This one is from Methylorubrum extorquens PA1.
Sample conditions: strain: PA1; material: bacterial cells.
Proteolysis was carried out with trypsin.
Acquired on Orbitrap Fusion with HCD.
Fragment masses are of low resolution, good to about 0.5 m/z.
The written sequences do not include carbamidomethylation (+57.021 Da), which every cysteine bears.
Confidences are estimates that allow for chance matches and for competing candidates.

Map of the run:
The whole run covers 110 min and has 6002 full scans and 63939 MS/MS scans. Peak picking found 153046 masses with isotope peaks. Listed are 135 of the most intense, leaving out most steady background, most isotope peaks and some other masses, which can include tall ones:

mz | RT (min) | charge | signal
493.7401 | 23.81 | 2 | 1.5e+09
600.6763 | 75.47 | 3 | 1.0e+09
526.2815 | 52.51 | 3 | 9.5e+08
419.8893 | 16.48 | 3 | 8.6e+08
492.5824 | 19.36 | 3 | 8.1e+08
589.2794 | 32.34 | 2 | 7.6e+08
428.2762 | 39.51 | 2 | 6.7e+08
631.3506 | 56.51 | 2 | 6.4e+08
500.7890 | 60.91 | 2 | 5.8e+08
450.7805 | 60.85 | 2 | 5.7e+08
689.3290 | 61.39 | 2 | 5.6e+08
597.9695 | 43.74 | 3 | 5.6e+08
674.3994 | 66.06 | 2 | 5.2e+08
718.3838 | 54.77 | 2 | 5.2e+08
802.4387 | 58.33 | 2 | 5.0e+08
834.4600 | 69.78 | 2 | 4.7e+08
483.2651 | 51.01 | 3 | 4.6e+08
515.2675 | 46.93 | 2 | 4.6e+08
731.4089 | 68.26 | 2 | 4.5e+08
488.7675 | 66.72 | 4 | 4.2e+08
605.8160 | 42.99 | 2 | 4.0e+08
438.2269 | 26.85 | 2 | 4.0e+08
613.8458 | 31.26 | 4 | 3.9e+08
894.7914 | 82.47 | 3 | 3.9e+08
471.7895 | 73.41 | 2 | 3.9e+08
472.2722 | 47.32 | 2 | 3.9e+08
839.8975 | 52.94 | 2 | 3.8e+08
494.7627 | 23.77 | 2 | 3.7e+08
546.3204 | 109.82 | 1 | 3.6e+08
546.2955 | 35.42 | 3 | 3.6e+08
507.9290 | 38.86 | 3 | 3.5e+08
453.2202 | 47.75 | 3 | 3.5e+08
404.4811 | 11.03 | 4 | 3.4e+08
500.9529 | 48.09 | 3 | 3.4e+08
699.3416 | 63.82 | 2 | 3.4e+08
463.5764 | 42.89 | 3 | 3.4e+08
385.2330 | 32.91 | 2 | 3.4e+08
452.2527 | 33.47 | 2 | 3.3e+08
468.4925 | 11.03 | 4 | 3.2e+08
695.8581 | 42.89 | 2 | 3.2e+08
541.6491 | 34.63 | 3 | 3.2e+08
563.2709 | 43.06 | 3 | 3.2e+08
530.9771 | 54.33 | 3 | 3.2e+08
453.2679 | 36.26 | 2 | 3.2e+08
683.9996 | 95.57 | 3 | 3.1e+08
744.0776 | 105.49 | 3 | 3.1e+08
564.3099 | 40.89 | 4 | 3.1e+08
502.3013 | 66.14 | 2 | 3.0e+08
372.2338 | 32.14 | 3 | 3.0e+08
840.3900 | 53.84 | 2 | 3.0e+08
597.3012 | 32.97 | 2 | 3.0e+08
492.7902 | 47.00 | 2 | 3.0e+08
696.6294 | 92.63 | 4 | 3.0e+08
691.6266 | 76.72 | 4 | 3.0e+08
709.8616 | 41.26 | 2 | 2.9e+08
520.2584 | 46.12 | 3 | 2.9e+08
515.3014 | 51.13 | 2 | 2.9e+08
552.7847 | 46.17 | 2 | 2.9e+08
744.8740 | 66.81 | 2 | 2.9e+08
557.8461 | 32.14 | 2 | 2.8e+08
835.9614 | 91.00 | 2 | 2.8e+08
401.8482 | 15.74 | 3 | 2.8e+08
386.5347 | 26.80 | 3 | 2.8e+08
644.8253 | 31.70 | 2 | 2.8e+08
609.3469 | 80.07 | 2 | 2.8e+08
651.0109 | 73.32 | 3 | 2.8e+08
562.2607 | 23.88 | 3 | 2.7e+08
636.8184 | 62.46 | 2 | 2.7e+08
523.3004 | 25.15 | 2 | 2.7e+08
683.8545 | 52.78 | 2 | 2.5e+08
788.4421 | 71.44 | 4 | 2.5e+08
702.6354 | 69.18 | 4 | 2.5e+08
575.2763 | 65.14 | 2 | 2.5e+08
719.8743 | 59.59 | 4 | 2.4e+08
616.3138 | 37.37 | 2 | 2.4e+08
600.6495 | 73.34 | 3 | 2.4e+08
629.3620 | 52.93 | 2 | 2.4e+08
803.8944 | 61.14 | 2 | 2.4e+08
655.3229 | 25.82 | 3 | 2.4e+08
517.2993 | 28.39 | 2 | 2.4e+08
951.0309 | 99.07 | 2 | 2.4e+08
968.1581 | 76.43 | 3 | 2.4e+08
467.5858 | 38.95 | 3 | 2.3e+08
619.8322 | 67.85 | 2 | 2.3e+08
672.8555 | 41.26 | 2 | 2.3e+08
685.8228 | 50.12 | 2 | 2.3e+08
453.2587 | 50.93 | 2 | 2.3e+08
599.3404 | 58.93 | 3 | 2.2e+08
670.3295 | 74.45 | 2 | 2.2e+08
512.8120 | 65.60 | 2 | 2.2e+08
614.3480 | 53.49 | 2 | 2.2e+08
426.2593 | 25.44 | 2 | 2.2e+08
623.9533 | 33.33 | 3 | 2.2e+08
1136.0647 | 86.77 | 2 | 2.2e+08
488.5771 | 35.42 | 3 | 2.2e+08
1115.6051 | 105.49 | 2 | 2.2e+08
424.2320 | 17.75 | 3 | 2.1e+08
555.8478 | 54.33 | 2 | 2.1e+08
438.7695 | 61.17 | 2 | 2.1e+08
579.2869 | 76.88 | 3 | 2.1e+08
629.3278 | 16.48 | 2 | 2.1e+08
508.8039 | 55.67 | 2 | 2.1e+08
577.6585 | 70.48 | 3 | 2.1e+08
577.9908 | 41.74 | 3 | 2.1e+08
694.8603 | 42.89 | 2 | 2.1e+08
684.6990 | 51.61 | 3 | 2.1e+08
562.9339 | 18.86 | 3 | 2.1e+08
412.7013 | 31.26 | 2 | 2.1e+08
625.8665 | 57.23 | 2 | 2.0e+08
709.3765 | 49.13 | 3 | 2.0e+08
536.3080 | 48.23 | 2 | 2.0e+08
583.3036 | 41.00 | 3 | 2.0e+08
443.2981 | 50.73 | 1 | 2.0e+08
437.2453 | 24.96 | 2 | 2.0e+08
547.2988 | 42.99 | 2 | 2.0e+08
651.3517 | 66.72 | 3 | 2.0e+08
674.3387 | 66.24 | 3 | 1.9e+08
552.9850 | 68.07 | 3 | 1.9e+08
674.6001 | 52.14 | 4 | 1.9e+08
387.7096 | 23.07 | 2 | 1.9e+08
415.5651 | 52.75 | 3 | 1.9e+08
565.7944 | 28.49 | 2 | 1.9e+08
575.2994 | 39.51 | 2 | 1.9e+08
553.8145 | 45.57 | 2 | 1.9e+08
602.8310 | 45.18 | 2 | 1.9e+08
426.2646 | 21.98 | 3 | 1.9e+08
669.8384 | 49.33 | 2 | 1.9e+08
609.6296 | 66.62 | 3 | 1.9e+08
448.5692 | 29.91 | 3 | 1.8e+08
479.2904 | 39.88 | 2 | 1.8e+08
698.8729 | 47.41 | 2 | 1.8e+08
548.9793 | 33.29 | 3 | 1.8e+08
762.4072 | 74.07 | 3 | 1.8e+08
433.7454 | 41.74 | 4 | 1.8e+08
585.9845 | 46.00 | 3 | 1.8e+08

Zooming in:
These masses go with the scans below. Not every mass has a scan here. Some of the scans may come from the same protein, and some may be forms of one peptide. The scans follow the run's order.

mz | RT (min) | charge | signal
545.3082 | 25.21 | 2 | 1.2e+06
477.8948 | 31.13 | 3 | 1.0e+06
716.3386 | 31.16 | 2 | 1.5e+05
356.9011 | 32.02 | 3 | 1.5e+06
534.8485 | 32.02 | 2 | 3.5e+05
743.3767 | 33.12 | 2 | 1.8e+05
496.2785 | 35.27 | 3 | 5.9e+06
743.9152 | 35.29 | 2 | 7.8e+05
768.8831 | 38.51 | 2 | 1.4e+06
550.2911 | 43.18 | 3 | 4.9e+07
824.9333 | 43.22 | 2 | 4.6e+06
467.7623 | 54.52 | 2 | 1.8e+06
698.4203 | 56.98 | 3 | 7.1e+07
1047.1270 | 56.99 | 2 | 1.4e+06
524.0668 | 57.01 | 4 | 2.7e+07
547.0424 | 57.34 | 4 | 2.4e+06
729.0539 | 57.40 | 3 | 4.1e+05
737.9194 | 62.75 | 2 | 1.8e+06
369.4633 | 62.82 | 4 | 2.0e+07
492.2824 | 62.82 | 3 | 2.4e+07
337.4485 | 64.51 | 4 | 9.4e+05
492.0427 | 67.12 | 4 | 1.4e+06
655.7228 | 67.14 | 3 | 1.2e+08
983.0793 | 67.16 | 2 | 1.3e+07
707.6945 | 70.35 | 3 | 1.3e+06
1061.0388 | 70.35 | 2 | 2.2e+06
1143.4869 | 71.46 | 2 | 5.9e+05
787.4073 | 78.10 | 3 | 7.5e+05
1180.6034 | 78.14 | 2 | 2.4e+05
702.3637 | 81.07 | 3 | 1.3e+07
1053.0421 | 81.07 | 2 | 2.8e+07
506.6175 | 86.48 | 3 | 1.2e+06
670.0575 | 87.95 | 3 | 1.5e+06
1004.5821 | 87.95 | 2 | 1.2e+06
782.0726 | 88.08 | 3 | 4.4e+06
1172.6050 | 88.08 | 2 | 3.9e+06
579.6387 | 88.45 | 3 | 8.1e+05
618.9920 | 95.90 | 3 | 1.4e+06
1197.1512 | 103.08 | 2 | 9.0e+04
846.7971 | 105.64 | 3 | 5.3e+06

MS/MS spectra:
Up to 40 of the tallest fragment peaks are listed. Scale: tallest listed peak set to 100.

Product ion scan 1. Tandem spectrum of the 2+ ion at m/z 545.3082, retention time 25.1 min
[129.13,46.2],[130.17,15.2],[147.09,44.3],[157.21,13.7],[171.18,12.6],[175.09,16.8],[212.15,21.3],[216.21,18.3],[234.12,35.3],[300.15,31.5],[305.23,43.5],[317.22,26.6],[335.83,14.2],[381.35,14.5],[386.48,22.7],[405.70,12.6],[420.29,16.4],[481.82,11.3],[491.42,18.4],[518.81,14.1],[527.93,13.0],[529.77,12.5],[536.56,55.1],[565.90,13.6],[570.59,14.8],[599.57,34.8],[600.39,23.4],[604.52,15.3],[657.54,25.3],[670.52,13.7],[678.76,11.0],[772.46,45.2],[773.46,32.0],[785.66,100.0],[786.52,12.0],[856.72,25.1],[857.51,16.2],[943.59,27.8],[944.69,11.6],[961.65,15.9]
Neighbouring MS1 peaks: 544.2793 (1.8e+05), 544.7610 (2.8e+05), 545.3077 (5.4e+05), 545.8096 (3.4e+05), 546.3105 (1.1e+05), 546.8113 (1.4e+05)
Matched peaks:
  147.09 y1
  234.12 y2
  305.23 y3
  420.29 y4
  491.42 y5
  604.52 y6
  599.57 b5
  670.52 b6
  335.83 b6(2+)
  785.66 b7
  856.72 b8
  943.59 b9
  216.21 y2-H2O
  129.13 a1 or y1-H2O
  536.56 prec-H2O(2+)
  786.52 b7 isotope
  944.69 b9 isotope
Suggested sequence: RMVVIADASK
Match probability: 99%
From: Ribose-5-phosphate isomerase A (rpiA, A9W537, Methylorubrum extorquens)

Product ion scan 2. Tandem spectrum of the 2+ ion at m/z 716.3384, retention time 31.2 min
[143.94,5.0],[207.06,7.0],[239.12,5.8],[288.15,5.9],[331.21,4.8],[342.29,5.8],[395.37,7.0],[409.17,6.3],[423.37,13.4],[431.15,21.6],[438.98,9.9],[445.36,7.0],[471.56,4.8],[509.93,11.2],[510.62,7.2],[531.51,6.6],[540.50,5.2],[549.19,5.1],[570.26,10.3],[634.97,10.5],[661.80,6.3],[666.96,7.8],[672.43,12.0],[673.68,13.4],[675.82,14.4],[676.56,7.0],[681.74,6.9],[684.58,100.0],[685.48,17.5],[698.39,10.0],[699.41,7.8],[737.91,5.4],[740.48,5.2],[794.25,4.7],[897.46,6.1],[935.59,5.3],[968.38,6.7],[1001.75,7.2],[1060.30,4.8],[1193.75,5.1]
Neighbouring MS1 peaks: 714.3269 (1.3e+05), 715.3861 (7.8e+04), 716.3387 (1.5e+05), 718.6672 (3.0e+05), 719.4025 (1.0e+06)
Matched peaks:
  698.39 y6
  897.46 b8
  968.38 b9
  207.06 a2
Suggested sequence: SFDGRGNYAM[+15.9949]GLK
Match probability: 90%
From: Large ribosomal subunit protein uL5 (rplE, A0A1S1P4W9, Methylorubrum extorquens)

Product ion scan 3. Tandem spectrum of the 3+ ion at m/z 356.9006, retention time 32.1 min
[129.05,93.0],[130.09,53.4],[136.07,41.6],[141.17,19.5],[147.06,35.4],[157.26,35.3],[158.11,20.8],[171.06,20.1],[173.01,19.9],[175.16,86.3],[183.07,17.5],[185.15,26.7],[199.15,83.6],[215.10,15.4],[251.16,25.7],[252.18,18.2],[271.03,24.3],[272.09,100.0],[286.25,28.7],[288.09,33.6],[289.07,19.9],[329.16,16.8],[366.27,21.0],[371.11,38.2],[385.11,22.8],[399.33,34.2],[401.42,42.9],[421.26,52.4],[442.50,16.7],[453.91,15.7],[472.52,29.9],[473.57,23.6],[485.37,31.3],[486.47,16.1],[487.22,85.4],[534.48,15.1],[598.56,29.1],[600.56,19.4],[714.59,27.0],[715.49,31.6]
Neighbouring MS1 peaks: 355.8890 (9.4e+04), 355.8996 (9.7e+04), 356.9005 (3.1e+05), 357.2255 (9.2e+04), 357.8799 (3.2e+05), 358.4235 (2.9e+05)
Matched peaks:
  175.16 y1
  288.09 y2
  401.42 y3
  472.52 y4
  272.09 y5(2+)
  600.56 y6
  329.16 y7(2+)
  714.59 y8
  157.26 y1-H2O
  199.15 a2
Suggested sequence: LIKGGGAALLR
Match probability: 95%
From: Ribose-5-phosphate isomerase A (rpiA, A9W537, Methylorubrum extorquens)

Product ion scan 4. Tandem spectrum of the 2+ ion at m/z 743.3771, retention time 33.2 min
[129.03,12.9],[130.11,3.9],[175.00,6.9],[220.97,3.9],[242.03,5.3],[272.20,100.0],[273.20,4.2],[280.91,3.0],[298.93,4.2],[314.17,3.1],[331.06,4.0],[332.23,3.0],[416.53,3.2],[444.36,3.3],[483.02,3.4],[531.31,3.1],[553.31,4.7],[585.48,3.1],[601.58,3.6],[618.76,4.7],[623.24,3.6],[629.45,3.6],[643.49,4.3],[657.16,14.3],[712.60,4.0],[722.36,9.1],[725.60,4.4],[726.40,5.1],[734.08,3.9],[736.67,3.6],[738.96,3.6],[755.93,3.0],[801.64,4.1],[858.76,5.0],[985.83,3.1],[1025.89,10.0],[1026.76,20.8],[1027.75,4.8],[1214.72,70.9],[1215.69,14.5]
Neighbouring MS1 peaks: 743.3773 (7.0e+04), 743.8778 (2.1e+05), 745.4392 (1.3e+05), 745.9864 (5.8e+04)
Matched peaks:
  175.00 y1
  272.20 y2
  553.31 b5
  1214.72 b12
  623.24 b6-NH3
  129.03 a1
  1215.69 b12 isotope
Suggested sequence: RAPLDSGAYPADPR
Match probability: 90%
From: DUF6460 domain-containing protein (KEC54_17445, A0AAX3WCC4, Methylorubrum extorquens)

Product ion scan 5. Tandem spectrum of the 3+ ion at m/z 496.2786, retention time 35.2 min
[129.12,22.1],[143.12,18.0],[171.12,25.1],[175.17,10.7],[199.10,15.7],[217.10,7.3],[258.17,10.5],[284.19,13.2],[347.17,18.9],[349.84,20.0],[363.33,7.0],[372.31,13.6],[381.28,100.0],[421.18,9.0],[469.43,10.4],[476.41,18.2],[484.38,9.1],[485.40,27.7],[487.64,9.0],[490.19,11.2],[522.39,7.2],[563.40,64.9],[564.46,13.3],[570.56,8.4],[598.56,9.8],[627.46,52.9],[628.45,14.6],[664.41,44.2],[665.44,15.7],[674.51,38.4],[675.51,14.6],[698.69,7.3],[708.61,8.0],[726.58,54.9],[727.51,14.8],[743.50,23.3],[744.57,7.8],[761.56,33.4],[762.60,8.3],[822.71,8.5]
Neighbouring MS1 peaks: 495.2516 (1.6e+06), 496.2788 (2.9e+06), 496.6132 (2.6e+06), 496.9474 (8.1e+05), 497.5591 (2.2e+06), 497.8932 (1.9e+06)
Matched peaks:
  175.17 y1
  347.17 y3
  476.41 y4
  563.40 y5
  664.41 y6
  761.56 y7
  381.28 y7(2+)
  129.12 b2
  469.43 b5
  627.46 b7
  726.58 b8
  258.17 y2-H2O
  372.31 y7-H2O(2+)
  564.46 y5 isotope
  628.45 b7 isotope
  665.44 y6 isotope
  727.51 b8 isotope
  762.60 y7 isotope
Suggested sequence: AGLKVTGVPTSEATR
Match probability: 99%
From: Ribose-5-phosphate isomerase A (rpiA, A9W537, Methylorubrum extorquens)

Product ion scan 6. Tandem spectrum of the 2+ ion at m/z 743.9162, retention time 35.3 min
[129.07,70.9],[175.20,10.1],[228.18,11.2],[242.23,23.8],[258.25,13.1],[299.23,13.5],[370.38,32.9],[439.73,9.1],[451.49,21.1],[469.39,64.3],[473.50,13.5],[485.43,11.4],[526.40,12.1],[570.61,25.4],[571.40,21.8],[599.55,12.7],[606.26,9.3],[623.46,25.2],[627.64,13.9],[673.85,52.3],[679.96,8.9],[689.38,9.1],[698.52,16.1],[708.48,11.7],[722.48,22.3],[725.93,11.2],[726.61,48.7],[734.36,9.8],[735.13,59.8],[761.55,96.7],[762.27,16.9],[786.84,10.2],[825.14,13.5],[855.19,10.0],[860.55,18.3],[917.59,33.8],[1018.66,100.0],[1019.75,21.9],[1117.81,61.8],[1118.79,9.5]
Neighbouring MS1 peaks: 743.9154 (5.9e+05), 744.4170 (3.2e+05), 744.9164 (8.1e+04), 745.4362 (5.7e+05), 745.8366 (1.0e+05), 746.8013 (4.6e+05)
The same neutral mass as scan 5, at another charge and at about the same time. The peaks in common include that scan's b2, b5, b7, b8, y1 and y7.
Matched peaks:
  175.20 y1
  761.55 y7
  860.55 y8
  917.59 y9
  1018.66 y10
  1117.81 y11
  623.46 y12(2+)
  679.96 y13(2+)
  129.07 b2
  242.23 b3
  370.38 b4
  469.39 b5
  570.61 b6
  627.64 b7
  726.61 b8
  258.25 y2-H2O
  451.49 b5-H2O
  599.55 a7
  708.48 y14(2+) or b8-H2O
  735.13 prec-H2O(2+)
  1019.75 y10 isotope
  1118.79 y11 isotope
Suggested sequence: AGLKVTGVPTSEATR
Match probability: 99%
From: Ribose-5-phosphate isomerase A (rpiA, A9W537, Methylorubrum extorquens)

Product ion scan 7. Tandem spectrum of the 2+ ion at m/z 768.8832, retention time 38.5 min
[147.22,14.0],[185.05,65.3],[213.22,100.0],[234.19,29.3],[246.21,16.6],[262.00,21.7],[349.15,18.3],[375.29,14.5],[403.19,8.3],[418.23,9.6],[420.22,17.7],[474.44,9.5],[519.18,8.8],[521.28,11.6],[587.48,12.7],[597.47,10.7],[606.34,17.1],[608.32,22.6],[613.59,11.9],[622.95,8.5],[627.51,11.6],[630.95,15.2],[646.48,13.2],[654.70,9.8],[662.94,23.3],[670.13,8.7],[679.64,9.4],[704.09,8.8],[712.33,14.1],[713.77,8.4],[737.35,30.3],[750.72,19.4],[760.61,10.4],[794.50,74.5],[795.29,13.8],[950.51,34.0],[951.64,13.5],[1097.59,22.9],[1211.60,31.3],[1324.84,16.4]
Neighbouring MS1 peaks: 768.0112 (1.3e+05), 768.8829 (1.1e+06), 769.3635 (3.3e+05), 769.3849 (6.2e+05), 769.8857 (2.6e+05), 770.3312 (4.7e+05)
Matched peaks:
  147.22 y1
  234.19 y2
  349.15 y3
  420.22 y4
  521.28 y5
  608.32 y6
  737.35 y7
  794.50 y8
  950.51 y10
  1097.59 y11
  1211.60 y12
  606.34 y12(2+)
  662.94 y13(2+)
  712.33 y14(2+)
  213.22 b2
  587.48 b5
  403.19 y4-NH3
  597.47 y12-H2O(2+)
  627.51 b6-NH3
  185.05 a2
  951.64 y10 isotope
Suggested sequence: IVINM[+15.9949]GVGESTADSK
Match probability: 99%
From: Large ribosomal subunit protein uL5 (rplE, A0A1S1P4W9, Methylorubrum extorquens)

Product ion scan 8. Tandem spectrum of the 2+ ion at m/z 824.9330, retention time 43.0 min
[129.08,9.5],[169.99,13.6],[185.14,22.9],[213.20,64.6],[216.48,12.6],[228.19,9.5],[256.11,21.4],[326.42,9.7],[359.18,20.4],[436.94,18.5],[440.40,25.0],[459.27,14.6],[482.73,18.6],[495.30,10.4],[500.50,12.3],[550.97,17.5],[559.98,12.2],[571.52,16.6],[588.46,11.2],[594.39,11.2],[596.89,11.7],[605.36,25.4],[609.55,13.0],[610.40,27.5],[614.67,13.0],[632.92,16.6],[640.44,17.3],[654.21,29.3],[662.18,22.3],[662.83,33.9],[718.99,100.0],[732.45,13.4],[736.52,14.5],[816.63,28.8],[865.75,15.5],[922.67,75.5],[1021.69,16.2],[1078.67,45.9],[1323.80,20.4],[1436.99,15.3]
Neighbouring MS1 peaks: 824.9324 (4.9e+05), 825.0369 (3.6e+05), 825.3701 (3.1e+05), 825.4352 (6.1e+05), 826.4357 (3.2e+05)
Relative to scan 7, this peptide measures about 112.10 Da heavier. The peaks in common include scan 7's b2. Shifted by that mass, divided by the ion's charge: scan 7's y12 to 1323.80 (y13 here), y13(2+) to 718.99 (y14(2+) here).
Matched peaks:
  736.52 y7
  865.75 y8
  922.67 y9
  1021.69 y10
  1078.67 y11
  605.36 y12(2+)
  1323.80 y13
  1436.99 y14
  718.99 y14(2+)
  213.20 b2
  326.42 b3
  440.40 b4
  571.52 b5
  610.40 b6-H2O
Suggested sequence: IVINMGVGESTADSKK
Match probability: 99%
From: Large ribosomal subunit protein uL5 (rplE, A0A1S1P4W9, Methylorubrum extorquens)

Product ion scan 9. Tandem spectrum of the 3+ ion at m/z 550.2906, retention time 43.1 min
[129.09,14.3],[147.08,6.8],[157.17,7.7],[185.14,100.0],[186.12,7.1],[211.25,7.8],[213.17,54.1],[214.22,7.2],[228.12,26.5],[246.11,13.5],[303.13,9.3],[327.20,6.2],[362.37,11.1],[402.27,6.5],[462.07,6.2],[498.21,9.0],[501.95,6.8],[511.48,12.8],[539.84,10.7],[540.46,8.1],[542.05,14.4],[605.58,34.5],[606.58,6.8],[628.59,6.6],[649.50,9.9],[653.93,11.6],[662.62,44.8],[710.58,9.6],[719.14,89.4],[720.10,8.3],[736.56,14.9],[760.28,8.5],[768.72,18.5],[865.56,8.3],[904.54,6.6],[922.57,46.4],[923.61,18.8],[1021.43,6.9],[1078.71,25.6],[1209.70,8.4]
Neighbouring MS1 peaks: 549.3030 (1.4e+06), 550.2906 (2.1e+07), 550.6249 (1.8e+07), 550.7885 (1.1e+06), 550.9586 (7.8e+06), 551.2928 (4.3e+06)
Same neutral mass as scan 8, at another charge and at about the same time. The peaks in common include that scan's b2, y7, y8, y9, y11, y12(2+) and y14(2+).
Matched peaks:
  362.37 y3
  649.50 y6
  736.56 y7
  865.56 y8
  922.57 y9
  462.07 y9(2+)
  511.48 y10(2+)
  1078.71 y11
  539.84 y11(2+)
  1209.70 y12
  605.58 y12(2+)
  662.62 y13(2+)
  719.14 y14(2+)
  768.72 y15(2+)
  213.17 b2
  628.59 b6
  904.54 y9-H2O
  185.14 a2
  923.61 y9 isotope
Suggested sequence: IVINMGVGESTADSKK
Match probability: 99%
From: Large ribosomal subunit protein uL5 (rplE, A0A1S1P4W9, Methylorubrum extorquens)

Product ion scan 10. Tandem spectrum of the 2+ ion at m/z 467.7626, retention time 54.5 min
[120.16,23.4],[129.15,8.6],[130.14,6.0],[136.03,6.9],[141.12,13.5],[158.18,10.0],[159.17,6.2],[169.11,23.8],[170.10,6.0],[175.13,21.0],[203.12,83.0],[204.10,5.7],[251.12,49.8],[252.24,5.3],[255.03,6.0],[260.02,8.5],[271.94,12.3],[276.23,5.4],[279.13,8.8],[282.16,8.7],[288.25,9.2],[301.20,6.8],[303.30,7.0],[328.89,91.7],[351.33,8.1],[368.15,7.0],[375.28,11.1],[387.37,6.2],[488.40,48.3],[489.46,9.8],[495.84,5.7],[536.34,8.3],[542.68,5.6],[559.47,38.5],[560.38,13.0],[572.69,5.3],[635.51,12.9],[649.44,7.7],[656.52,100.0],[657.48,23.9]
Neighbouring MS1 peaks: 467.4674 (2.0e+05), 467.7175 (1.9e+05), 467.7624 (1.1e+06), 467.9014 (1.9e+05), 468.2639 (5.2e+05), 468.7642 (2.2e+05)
Matched peaks:
  175.13 y1
  276.23 y2
  375.28 y3
  488.40 y4
  559.47 y5
  656.52 y6
  328.89 y6(2+)
  279.13 b2
  560.38 b5
  158.18 y1-NH3
  251.12 a2
  489.46 y4 isotope
  657.48 y6 isotope
Suggested sequence: FMPALVTR
Match probability: 99%
From: Dolichol-phosphate mannosyltransferase (BK022_20650, A0A1S1P1W3, Methylorubrum extorquens)

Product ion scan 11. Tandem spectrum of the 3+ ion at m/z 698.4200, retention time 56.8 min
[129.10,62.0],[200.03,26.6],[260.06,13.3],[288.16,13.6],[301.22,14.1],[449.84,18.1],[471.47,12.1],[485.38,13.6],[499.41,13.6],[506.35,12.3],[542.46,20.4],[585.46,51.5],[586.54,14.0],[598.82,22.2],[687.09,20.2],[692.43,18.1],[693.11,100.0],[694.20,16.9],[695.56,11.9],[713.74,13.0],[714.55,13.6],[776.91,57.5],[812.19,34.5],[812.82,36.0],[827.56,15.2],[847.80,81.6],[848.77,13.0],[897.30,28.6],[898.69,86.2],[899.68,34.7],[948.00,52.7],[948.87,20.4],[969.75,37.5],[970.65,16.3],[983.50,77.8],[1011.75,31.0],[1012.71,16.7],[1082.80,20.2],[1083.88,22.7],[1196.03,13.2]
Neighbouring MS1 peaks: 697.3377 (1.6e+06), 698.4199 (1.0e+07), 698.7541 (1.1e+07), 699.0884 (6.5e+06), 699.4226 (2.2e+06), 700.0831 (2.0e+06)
Matched peaks:
  585.46 y5
  713.74 y6
  898.69 y8
  969.75 y9
  485.38 y9(2+)
  1082.80 y10
  499.41 y14(3+)
  776.91 y15(2+)
  812.19 y16(2+)
  847.80 y17(2+)
  897.30 y18(2+)
  948.00 y19(2+)
  983.50 y20(2+)
  301.22 b3
  471.47 b5
  542.46 b6
  714.55 b8
  827.56 b9
  449.84 b10(2+)
  1011.75 b11
  506.35 b11(2+)
  695.56 y6-H2O
  586.54 y5 isotope
  899.68 y8 isotope
  970.65 y9 isotope
  1012.71 b11 isotope
Suggested sequence: KATVAAGDLALIAGQKPVITR
Match probability: 99%
From: Large ribosomal subunit protein uL5 (rplE, A0A1S1P4W9, Methylorubrum extorquens)

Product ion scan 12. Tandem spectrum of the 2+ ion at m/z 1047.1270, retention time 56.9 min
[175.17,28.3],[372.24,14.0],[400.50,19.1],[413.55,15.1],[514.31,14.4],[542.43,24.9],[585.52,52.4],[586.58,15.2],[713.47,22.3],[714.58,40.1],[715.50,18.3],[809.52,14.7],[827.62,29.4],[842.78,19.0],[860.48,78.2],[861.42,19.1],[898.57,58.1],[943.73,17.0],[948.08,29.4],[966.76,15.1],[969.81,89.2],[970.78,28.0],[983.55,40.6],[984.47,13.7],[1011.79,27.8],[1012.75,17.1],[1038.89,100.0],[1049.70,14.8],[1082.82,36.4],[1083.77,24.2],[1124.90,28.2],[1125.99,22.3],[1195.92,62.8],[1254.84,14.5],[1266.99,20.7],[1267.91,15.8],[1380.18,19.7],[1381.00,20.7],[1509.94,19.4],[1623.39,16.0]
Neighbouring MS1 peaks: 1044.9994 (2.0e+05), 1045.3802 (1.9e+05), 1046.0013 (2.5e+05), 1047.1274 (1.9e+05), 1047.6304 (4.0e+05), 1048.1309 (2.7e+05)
The same neutral mass as scan 11, in a different charge state and at about the same time. Shared peaks include scan 11's b8, b9, b11, y5, y6, y9, y10 and y20(2+).
Matched peaks:
  175.17 y1
  585.52 y5
  713.47 y6
  969.81 y9
  1082.82 y10
  1195.92 y11
  1266.99 y12
  1380.18 y13
  983.55 y20(2+)
  400.50 b4
  542.43 b6
  714.58 b8
  827.62 b9
  1011.79 b11
  1124.90 b12
  1381.00 b15
  809.52 b9-H2O
  898.57 y8 or b10
  586.58 y5 isotope
  715.50 b8 isotope
  970.78 y9 isotope
  1012.75 b11 isotope
  1083.77 y10 isotope
  1125.99 b12 isotope
  1267.91 y12 isotope
Suggested sequence: KATVAAGDLALIAGQKPVITR
Match probability: 99%
From: Large ribosomal subunit protein uL5 (rplE, A0A1S1P4W9, Methylorubrum extorquens)

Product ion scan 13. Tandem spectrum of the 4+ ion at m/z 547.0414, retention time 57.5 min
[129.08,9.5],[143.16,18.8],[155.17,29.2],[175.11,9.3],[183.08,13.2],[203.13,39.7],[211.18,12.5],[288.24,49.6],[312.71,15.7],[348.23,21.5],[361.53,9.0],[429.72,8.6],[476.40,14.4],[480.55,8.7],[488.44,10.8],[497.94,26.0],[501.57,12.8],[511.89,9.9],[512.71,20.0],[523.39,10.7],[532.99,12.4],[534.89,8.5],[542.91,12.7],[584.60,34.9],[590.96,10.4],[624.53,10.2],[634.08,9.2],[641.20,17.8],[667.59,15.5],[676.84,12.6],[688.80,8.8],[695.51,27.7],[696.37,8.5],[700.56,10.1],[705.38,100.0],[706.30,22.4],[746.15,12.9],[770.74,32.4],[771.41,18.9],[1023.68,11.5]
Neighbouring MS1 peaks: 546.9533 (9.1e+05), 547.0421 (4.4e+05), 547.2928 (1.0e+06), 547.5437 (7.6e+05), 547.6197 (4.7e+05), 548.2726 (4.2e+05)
Matched peaks:
  175.11 y1
  288.24 y2
  700.56 y6
  476.40 y9(2+)
  584.60 y11(2+)
  641.20 y12(2+)
  746.15 y14(2+)
  497.94 y14(3+)
  312.71 b6(2+)
  695.51 b7
  348.23 b7(2+)
  129.08 a1
  542.91 prec-H2O(4+)
  696.37 b7 isotope
Suggested sequence: RHDASGAPLLTDGGHAILDLR
Match probability: 99%
From: Ribose-5-phosphate isomerase A (rpiA, A9W537, Methylorubrum extorquens)

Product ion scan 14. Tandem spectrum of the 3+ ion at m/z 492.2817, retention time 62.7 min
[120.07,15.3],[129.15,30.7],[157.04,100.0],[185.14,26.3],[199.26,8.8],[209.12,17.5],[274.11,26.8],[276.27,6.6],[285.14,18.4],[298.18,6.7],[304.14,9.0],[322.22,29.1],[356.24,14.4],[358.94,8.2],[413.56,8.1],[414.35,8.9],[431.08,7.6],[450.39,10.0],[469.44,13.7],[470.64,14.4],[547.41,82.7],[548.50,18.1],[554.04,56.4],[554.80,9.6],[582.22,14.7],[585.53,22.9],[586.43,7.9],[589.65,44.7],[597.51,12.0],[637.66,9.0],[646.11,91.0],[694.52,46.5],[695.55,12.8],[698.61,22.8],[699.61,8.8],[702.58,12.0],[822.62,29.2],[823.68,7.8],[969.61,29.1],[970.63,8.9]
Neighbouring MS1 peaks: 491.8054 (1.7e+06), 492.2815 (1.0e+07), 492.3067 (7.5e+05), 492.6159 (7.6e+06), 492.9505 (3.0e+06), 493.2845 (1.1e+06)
Matched peaks:
  450.39 y3
  547.41 y4
  694.52 y5
  822.62 y6
  969.61 y7
  554.04 y8(2+)
  589.65 y9(2+)
  646.11 y10(2+)
  431.08 y10(3+)
  702.58 y11(2+)
  185.14 b2
  298.18 b3
  129.15 y1-H2O
  157.04 a2
  120.07 immonium F
  548.50 y4 isotope
  695.55 y5 isotope
  823.68 y6 isotope
  970.63 y7 isotope
Suggested sequence: ALLAHFKFPFRQ
Match probability: 99%
From: Large ribosomal subunit protein uL5 (rplE, A0A1S1P4W9, Methylorubrum extorquens)

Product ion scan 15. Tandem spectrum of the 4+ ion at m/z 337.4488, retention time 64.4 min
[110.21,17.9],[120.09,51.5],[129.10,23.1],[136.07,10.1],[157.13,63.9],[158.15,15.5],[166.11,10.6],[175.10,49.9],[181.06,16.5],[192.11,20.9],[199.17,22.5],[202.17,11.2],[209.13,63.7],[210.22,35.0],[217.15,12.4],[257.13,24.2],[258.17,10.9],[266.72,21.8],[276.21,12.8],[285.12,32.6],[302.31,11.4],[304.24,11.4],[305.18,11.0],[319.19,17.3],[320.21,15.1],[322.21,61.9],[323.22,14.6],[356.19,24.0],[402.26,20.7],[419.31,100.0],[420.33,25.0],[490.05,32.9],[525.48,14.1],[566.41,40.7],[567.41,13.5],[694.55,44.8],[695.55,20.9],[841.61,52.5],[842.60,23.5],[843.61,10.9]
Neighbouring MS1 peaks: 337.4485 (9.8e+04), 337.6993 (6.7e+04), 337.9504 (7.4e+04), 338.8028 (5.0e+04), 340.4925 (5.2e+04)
Relative to scan 14, this peptide measures about 128.06 Da lighter. Shifted by that mass: that scan's y3 to 322.21 (y2 here), y4 to 419.31 (y3 here), y5 to 566.41 (y4 here), y6 to 694.55 (y5 here), y7 to 841.61 (y6 here).
Matched peaks:
  175.10 y1
  322.21 y2
  419.31 y3
  566.41 y4
  694.55 y5
  841.61 y6
  490.05 y7(2+)
  525.48 y8(2+)
  304.24 y2-H2O
  402.26 y3-NH3
  157.13 a2 or y1-H2O
  110.21 immonium H
  120.09 immonium F
  420.33 y3 isotope
  567.41 y4 isotope
  695.55 y5 isotope
  842.60 y6 isotope
Suggested sequence: ALLAHFKFPFR
Match probability: 99%
From: Large ribosomal subunit protein uL5 (rplE, A0A1S1P4W9, Methylorubrum extorquens)

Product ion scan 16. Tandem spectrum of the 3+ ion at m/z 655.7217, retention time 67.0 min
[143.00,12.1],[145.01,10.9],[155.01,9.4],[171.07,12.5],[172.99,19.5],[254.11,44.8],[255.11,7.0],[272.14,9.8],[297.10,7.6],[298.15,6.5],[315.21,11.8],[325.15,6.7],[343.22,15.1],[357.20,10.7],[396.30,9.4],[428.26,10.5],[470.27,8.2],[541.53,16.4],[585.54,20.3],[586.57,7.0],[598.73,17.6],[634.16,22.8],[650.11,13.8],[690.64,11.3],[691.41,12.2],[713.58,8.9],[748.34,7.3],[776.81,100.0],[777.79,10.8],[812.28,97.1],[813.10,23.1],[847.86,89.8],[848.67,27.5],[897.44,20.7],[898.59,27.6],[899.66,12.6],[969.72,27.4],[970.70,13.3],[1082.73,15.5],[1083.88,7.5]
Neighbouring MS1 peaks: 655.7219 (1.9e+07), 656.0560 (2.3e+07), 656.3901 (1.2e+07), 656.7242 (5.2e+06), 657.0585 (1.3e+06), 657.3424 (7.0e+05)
Relative to scan 11, the neutral mass is about 128.09 Da lighter. Shared peaks include scan 11's y6, y8, y9, y10, y15(2+), y16(2+), y17(2+) and y18(2+). Moved by the same mass: that scan's b3 to 172.99 (b2 here), b5 to 343.22 (b4 here).
Matched peaks:
  585.54 y5
  713.58 y6
  357.20 y6(2+)
  898.59 y8
  969.72 y9
  1082.73 y10
  634.16 y12(2+)
  690.64 y13(2+)
  748.34 y14(2+)
  776.81 y15(2+)
  812.28 y16(2+)
  847.86 y17(2+)
  897.44 y18(2+)
  172.99 b2
  272.14 b3
  343.22 b4
  470.27 y4-H2O
  155.01 b2-H2O
  254.11 b3-H2O
  325.15 b4-H2O
  396.30 b5-H2O
  145.01 a2
  315.21 a4
  598.73 y11(2+) or y18(3+)
  650.11 prec-H2O(3+)
  586.57 y5 isotope
  899.66 y8 isotope
  970.70 y9 isotope
  1083.88 y10 isotope
Suggested sequence: ATVAAGDLALIAGQKPVITR
Match probability: 99%
From: Large ribosomal subunit protein uL5 (rplE, A0A1S1P4W9, Methylorubrum extorquens)

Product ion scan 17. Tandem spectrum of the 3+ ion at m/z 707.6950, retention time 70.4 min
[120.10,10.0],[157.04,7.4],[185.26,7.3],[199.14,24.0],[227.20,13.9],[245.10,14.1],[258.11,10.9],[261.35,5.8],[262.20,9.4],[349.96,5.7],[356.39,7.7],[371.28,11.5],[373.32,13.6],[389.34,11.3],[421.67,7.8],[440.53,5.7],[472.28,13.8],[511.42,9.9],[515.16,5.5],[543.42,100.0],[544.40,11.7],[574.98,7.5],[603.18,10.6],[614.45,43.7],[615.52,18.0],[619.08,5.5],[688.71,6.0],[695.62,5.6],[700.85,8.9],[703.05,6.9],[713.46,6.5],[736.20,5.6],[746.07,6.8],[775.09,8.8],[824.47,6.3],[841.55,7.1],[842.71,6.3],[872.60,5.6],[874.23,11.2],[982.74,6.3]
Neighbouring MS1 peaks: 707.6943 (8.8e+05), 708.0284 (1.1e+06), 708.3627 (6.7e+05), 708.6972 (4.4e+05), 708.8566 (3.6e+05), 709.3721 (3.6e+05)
Matched peaks:
  389.34 y3
  614.45 y5
  713.46 y6
  841.55 y7
  543.42 y9(2+)
  227.20 b2
  356.39 b3
  371.28 y3-H2O
  824.47 y7-NH3
  120.10 immonium F
  615.52 y5 isotope
Suggested sequence: LIEQFGYANPM[+15.9949]QVPQIEK
Match probability: 99%
From: Large ribosomal subunit protein uL5 (rplE, A0A1S1P4W9, Methylorubrum extorquens)

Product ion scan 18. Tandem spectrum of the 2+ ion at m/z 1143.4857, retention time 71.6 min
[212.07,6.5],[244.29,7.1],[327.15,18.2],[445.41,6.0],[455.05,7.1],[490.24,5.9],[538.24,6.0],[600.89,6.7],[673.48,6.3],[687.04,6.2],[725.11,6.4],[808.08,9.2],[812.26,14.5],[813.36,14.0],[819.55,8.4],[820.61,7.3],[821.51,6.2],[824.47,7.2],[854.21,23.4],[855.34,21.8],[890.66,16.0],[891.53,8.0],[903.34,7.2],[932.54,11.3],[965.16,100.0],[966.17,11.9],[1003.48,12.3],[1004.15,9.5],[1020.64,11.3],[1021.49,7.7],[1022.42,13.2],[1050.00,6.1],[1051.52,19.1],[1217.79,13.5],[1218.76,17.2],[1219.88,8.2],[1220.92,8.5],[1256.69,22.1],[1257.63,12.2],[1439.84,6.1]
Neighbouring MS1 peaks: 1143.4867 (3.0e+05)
Matched peaks: none made
Suggested sequence: no confident match

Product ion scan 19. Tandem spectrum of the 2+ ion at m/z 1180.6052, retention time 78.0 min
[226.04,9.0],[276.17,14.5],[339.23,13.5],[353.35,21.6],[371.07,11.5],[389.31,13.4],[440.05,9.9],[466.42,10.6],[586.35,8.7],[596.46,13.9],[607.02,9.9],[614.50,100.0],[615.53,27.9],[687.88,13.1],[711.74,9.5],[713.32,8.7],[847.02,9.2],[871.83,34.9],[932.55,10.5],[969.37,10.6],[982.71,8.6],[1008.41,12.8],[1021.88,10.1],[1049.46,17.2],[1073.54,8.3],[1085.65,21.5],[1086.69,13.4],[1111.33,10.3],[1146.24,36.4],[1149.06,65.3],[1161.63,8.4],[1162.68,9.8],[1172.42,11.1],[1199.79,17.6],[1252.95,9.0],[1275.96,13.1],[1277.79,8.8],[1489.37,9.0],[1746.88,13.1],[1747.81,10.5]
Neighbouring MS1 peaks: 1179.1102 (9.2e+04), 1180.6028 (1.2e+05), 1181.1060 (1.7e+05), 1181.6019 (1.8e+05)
Against scan 17, this peptide measures about 239.13 Da heavier. Recurring here: that scan's y3 and y5. Moved by the same mass: that scan's b2 to 466.42 (b4 here).
Matched peaks:
  276.17 y2
  389.31 y3
  614.50 y5
  1085.65 y9
  1199.79 y10
  353.35 b3
  466.42 b4
  1161.63 b10
  1746.88 b15
  596.46 y5-H2O
  1073.54 b9-NH3
  615.53 y5 isotope
  1086.69 y9 isotope
  1747.81 b15 isotope
Suggested sequence: [-17.0265]-QKLIEQFGYANPM[+15.9949]QVPQIEK
Match probability: 90%
From: Large ribosomal subunit protein uL5 (rplE, A0A1S1P4W9, Methylorubrum extorquens)

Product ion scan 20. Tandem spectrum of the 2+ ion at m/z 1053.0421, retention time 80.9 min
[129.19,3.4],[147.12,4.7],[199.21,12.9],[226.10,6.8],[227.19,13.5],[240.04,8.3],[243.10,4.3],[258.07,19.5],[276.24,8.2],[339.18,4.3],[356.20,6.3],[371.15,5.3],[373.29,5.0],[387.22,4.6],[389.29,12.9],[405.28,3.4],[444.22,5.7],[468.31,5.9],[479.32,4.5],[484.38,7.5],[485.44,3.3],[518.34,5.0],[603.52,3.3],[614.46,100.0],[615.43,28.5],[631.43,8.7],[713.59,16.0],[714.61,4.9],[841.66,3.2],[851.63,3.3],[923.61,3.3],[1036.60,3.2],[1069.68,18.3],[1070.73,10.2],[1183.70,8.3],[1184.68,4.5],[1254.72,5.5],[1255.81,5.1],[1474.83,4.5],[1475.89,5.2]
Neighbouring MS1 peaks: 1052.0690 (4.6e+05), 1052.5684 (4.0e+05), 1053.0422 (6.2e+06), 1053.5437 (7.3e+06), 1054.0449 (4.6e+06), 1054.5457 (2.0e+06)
Compared with scan 17, this peptide measures about 15.99 Da lighter. Recurring here: scan 17's b2, b3, y3, y5, y6 and y7.
Matched peaks:
  147.12 y1
  276.24 y2
  389.29 y3
  614.46 y5
  713.59 y6
  841.66 y7
  1069.68 y9
  1183.70 y10
  1254.72 y11
  227.19 b2
  356.20 b3
  484.38 b4
  631.43 b5
  851.63 b7
  1036.60 b9
  129.19 y1-H2O
  199.21 a2
  603.52 a5
  485.44 b4 isotope
  615.43 y5 isotope
  714.61 y6 isotope
  1070.73 y9 isotope
  1184.68 y10 isotope
  1255.81 y11 isotope
Suggested sequence: LIEQFGYANPMQVPQIEK
Match probability: 99%
From: Large ribosomal subunit protein uL5 (rplE, A0A1S1P4W9, Methylorubrum extorquens)

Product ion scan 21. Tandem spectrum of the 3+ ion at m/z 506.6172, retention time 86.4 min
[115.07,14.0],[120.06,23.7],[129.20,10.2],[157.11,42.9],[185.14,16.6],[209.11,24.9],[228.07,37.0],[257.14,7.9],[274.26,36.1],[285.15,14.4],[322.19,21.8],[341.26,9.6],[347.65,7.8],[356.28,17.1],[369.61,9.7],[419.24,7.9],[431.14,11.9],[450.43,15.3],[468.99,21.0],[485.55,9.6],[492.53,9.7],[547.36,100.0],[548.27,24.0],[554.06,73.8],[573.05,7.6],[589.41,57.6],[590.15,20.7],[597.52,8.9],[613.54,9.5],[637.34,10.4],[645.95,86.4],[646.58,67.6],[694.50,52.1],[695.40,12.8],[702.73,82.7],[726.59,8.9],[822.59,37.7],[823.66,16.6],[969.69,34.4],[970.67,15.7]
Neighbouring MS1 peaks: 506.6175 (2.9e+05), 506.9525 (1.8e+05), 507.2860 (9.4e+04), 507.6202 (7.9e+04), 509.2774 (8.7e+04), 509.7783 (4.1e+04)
Compared with scan 14, this peptide measures about 43.01 Da heavier. Shared peaks include that scan's y5, y6, y7, y8(2+), y9(2+), y10(2+), y10(3+) and y11(2+). Shifted by that mass: that scan's b2 to 228.07, b3 to 341.26.
Matched peaks:
  450.43 y3
  547.36 y4
  274.26 y4(2+)
  694.50 y5
  347.65 y5(2+)
  822.59 y6
  969.69 y7
  485.55 y7(2+)
  554.06 y8(2+)
  589.41 y9(2+)
  645.95 y10(2+)
  431.14 y10(3+)
  702.73 y11(2+)
  468.99 y11(3+)
  115.07 b1
  228.07 b2
  341.26 b3
  129.20 y1-H2O
  285.15 y2-H2O
  120.06 immonium F
  548.27 y4 isotope
  695.40 y5 isotope
  823.66 y6 isotope
  970.67 y7 isotope
Suggested sequence: [+43.0058]-ALLAHFKFPFRQ
Match probability: 85%
Close rivals: something unlisted (15%)
From: Large ribosomal subunit protein uL5 (rplE, A0A1S1P4W9, Methylorubrum extorquens)

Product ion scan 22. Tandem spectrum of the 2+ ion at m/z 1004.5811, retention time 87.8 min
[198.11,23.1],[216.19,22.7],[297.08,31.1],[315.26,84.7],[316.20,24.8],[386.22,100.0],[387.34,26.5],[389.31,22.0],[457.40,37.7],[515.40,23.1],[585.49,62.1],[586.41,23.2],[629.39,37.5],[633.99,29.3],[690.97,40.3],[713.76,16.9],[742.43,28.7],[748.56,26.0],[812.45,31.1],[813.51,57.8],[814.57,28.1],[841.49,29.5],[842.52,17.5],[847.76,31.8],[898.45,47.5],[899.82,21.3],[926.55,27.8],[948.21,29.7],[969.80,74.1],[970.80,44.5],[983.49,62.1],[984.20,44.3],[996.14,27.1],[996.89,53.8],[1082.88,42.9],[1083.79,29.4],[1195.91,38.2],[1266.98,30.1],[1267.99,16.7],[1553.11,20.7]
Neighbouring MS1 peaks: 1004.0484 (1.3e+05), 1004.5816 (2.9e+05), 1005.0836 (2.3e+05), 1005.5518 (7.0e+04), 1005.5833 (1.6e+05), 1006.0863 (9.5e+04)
Relative to scan 16, the neutral mass is about 43.00 Da heavier. Shared peaks include scan 16's y5, y6, y8, y9, y10, y12(2+), y16(2+) and y17(2+). Shifted by that mass: that scan's b2 to 216.19, b3 to 315.26, b4 to 386.22.
Matched peaks:
  389.31 y3
  585.49 y5
  713.76 y6
  841.49 y7
  898.45 y8
  969.80 y9
  1082.88 y10
  1195.91 y11
  1266.98 y12
  633.99 y12(2+)
  812.45 y16(2+)
  847.76 y17(2+)
  216.19 b2
  315.26 b3
  386.22 b4
  457.40 b5
  629.39 b7
  742.43 b8
  813.51 b9
  926.55 b10
  198.11 b2-H2O
  387.34 b4 isotope
  586.41 y5 isotope
  814.57 b9 isotope
  842.52 y7 isotope
  970.80 y9 isotope
  1083.79 y10 isotope
  1267.99 y12 isotope
Suggested sequence: [+43.0058]-ATVAAGDLALIAGQKPVITR
Match probability: 90%
From: Large ribosomal subunit protein uL5 (rplE, A0A1S1P4W9, Methylorubrum extorquens)

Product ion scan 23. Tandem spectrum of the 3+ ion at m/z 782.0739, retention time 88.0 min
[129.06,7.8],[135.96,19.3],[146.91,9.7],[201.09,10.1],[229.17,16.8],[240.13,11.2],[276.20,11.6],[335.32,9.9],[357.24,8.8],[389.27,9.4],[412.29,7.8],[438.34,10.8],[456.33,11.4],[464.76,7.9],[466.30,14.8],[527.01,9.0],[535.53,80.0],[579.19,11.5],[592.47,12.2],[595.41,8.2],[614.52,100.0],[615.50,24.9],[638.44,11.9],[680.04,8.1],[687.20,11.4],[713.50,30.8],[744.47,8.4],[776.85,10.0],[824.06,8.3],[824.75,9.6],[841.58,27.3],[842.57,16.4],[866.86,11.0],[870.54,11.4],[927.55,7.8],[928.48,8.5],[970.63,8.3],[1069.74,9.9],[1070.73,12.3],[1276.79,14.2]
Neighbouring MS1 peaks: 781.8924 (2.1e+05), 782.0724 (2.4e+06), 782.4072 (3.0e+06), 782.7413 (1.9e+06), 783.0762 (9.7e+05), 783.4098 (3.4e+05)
Against scan 19, the neutral mass is about 16.00 Da lighter. Shared peaks include scan 19's b4, y2, y3 and y5. Shifted by that mass: that scan's y9 to 1069.74.
Matched peaks:
  276.20 y2
  389.27 y3
  614.52 y5
  713.50 y6
  357.24 y6(2+)
  841.58 y7
  1069.74 y9
  535.53 y9(2+)
  592.47 y10(2+)
  240.13 b2
  466.30 b4
  595.41 b5
  870.54 b7
  927.55 b8
  638.44 b11(2+)
  687.20 b12(2+)
  129.06 y1-H2O
  412.29 y7-H2O(2+)
  335.32 b3-H2O
  438.34 a4
  135.96 immonium Y
  615.50 y5 isotope
  842.57 y7 isotope
Suggested sequence: [-17.0265]-QKLIEQFGYANPMQVPQIEK
Match probability: 99%
From: Large ribosomal subunit protein uL5 (rplE, A0A1S1P4W9, Methylorubrum extorquens)

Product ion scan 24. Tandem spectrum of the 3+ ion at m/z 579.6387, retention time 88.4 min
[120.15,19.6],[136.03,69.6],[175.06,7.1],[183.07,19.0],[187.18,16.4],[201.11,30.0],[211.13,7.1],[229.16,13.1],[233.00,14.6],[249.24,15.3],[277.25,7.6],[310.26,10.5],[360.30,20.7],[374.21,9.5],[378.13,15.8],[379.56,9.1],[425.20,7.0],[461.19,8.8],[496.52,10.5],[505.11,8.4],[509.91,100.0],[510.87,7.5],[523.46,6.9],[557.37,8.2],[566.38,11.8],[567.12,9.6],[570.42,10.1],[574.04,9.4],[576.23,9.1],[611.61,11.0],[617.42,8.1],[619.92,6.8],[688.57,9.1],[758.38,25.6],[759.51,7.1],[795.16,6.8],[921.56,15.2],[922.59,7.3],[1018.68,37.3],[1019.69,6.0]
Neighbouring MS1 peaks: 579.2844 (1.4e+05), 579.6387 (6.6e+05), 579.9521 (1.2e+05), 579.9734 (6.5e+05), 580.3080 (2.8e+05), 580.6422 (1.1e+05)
Matched peaks:
  175.06 y1
  425.20 y3
  496.52 y4
  611.61 y5
  758.38 y6
  921.56 y7
  461.19 y7(2+)
  1018.68 y8
  509.91 y8(2+)
  566.38 y9(2+)
  378.13 y9(3+)
  229.16 b2
  360.30 b6(2+)
  557.37 y9-H2O(2+)
  211.13 b2-H2O
  374.21 b3-H2O
  201.11 a2
  574.04 prec-H2O(3+)
  120.15 immonium F
  136.03 immonium Y
  759.51 y6 isotope
  922.59 y7 isotope
  1019.69 y8 isotope
Suggested sequence: EVYLTLPYFDALHR
Match probability: 99%
From: Dolichol-phosphate mannosyltransferase (BK022_20650, A0A1S1P1W3, Methylorubrum extorquens)

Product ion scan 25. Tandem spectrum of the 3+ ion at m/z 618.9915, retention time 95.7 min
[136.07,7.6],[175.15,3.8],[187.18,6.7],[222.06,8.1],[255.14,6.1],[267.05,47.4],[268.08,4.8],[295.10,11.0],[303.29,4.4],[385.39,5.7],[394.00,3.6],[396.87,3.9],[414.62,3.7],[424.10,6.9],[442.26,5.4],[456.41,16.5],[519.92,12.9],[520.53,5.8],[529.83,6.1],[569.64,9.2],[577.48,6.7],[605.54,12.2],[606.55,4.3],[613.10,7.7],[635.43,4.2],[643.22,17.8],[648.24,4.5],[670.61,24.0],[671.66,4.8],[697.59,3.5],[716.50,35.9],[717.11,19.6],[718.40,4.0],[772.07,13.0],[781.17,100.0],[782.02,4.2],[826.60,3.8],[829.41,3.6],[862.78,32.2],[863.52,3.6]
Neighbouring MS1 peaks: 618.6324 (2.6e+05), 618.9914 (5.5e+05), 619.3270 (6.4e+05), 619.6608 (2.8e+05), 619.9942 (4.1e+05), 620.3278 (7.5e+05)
Matched peaks:
  175.15 y1
  456.41 y4
  670.61 y6
  519.92 y9(2+)
  577.48 y10(2+)
  643.22 y11(2+)
  716.50 y12(2+)
  781.17 y13(2+)
  862.78 y14(2+)
  295.10 b2
  772.07 y13-H2O(2+)
  267.05 a2
  569.64 y5 or y14-H2O(3+)
  136.07 immonium Y
  671.66 y6 isotope
Suggested sequence: MYEFMDRLVTIALPR
Match probability: 99%
From: Large ribosomal subunit protein uL5 (rplE, A0A1S1P4W9, Methylorubrum extorquens)

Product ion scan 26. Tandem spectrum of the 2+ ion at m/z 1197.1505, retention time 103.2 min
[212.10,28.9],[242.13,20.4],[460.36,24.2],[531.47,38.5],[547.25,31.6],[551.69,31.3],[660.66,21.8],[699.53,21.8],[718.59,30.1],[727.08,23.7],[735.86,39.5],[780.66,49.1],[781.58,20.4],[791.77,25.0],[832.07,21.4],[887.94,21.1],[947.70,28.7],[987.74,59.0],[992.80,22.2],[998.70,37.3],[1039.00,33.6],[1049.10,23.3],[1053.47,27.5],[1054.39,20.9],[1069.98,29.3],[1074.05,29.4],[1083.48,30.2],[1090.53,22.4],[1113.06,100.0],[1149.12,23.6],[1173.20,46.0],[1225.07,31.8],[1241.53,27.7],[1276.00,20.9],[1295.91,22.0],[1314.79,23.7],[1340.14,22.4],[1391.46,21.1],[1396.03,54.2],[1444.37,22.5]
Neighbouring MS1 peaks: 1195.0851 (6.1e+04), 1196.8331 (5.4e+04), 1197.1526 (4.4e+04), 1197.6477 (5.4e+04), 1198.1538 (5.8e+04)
Matched peaks:
  460.36 y4
  547.25 y5
  660.66 y6
  987.74 y9
  1396.03 y13
  1083.48 y21(2+)
  699.53 b7
  998.70 b10
  780.66 b8-H2O
  1276.00 b13-H2O
Suggested sequence: LDPNATSVAEPVVIVEVLSPSTR
Match probability: 90%
From: Putative restriction endonuclease domain-containing protein (BK022_13400, A0A1S1NZW8, Methylorubrum extorquens)

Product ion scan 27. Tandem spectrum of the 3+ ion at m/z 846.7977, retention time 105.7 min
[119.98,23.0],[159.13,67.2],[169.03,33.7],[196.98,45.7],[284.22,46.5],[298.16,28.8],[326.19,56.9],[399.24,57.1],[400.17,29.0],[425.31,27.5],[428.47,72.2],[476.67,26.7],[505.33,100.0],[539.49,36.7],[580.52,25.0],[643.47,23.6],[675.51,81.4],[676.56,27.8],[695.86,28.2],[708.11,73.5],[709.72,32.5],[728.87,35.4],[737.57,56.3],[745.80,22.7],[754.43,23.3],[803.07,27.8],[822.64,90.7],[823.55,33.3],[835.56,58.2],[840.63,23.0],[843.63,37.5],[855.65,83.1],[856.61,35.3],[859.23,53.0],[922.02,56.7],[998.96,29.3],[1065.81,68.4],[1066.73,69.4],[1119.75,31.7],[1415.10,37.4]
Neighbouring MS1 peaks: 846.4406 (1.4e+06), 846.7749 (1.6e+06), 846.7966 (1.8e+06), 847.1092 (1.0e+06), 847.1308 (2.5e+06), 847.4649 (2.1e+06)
Matched peaks:
  505.33 y5
  675.51 y7
  822.64 y8
  737.57 y14(2+)
  580.52 b5
  855.65 b8
  428.47 b8(2+)
  476.67 b9(2+)
  1065.81 b10
  695.86 b13(2+)
  745.80 b14(2+)
  859.23 b16(2+)
  119.98 immonium F
  676.56 y7 isotope
  823.55 y8 isotope
  856.61 b8 isotope
Suggested sequence: HVETLGAFPLPVEVNLFGIGATTR
Match probability: 90%
From: Ribose-5-phosphate isomerase A (rpiA, A9W537, Methylorubrum extorquens)

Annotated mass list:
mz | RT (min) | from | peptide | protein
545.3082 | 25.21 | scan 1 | RMVVIADASK | rpiA
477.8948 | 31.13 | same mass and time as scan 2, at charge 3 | SFDGRGNYAM[+15.9949]GLK | rplE
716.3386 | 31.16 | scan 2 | SFDGRGNYAM[+15.9949]GLK | rplE
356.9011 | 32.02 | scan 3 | LIKGGGAALLR | rpiA
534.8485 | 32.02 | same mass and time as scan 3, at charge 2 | LIKGGGAALLR | rpiA
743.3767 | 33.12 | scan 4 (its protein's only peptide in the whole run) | RAPLDSGAYPADPR | DUF6460 domain-containing protein (A0AAX3WCC4) (rests on one peptide)
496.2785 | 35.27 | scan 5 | AGLKVTGVPTSEATR | rpiA
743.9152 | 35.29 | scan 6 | AGLKVTGVPTSEATR | rpiA
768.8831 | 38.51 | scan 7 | IVINM[+15.9949]GVGESTADSK | rplE
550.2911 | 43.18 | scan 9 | IVINMGVGESTADSKK | rplE
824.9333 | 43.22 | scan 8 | IVINMGVGESTADSKK | rplE
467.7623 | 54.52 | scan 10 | FMPALVTR | Dolichol-phosphate mannosyltransferase (A0A1S1P1W3)
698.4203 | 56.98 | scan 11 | KATVAAGDLALIAGQKPVITR | rplE
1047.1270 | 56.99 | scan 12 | KATVAAGDLALIAGQKPVITR | rplE
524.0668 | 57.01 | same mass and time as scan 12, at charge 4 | KATVAAGDLALIAGQKPVITR | rplE
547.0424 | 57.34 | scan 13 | RHDASGAPLLTDGGHAILDLR | rpiA
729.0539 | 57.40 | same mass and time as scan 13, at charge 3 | RHDASGAPLLTDGGHAILDLR | rpiA
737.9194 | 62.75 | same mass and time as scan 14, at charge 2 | ALLAHFKFPFRQ | rplE
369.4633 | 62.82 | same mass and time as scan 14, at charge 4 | ALLAHFKFPFRQ | rplE
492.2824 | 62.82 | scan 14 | ALLAHFKFPFRQ | rplE
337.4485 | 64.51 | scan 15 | ALLAHFKFPFR | rplE
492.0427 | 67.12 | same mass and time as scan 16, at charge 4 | ATVAAGDLALIAGQKPVITR | rplE
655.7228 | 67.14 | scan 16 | ATVAAGDLALIAGQKPVITR | rplE
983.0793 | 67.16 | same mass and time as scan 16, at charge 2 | ATVAAGDLALIAGQKPVITR | rplE
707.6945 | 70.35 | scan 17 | LIEQFGYANPM[+15.9949]QVPQIEK | rplE
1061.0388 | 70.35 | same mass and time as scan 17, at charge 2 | LIEQFGYANPM[+15.9949]QVPQIEK | rplE
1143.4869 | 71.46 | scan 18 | unknown | -
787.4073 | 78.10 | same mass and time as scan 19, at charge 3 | [-17.0265]-QKLIEQFGYANPM[+15.9949]QVPQIEK | rplE
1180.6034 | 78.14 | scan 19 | [-17.0265]-QKLIEQFGYANPM[+15.9949]QVPQIEK | rplE
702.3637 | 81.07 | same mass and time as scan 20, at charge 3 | LIEQFGYANPMQVPQIEK | rplE
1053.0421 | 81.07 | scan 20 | LIEQFGYANPMQVPQIEK | rplE
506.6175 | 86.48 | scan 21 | [+43.0058]-ALLAHFKFPFRQ | rplE
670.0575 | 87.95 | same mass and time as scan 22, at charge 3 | [+43.0058]-ATVAAGDLALIAGQKPVITR | rplE
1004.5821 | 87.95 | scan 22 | [+43.0058]-ATVAAGDLALIAGQKPVITR | rplE
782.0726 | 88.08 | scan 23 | [-17.0265]-QKLIEQFGYANPMQVPQIEK | rplE
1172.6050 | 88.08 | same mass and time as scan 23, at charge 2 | [-17.0265]-QKLIEQFGYANPMQVPQIEK | rplE
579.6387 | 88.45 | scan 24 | EVYLTLPYFDALHR | Dolichol-phosphate mannosyltransferase (A0A1S1P1W3)
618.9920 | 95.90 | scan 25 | MYEFMDRLVTIALPR | rplE
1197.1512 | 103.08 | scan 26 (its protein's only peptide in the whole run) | LDPNATSVAEPVVIVEVLSPSTR | Putative restriction endonuclease domain-containing protein (A0A1S1NZW8) (rests on one peptide)
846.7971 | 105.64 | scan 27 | HVETLGAFPLPVEVNLFGIGATTR | rpiA

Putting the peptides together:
- Scans 1, 3, 5, 6, 13 and 27: 5 peptides of Ribose-5-phosphate isomerase A (rpiA, A9W537, Methylorubrum extorquens). These scans cover residues 45-59, 94-104, 114-147 and 165-185 of its 236 residues.
- Scans 2, 7, 8, 9, 11, 12, 14, 15, 16, 17, 19, 20, 21, 22, 23 and 25: 10 peptides of Large ribosomal subunit protein uL5 (rplE, A0A1S1P4W9, Methylorubrum extorquens). These scans cover residues 23-78, 105-119, 130-142 and 177-188 of its 188 residues.
- Scans 10 and 24: 2 peptides of Dolichol-phosphate mannosyltransferase (BK022_20650, A0A1S1P1W3, Methylorubrum extorquens). These scans cover residues 176-197 of its 257 residues.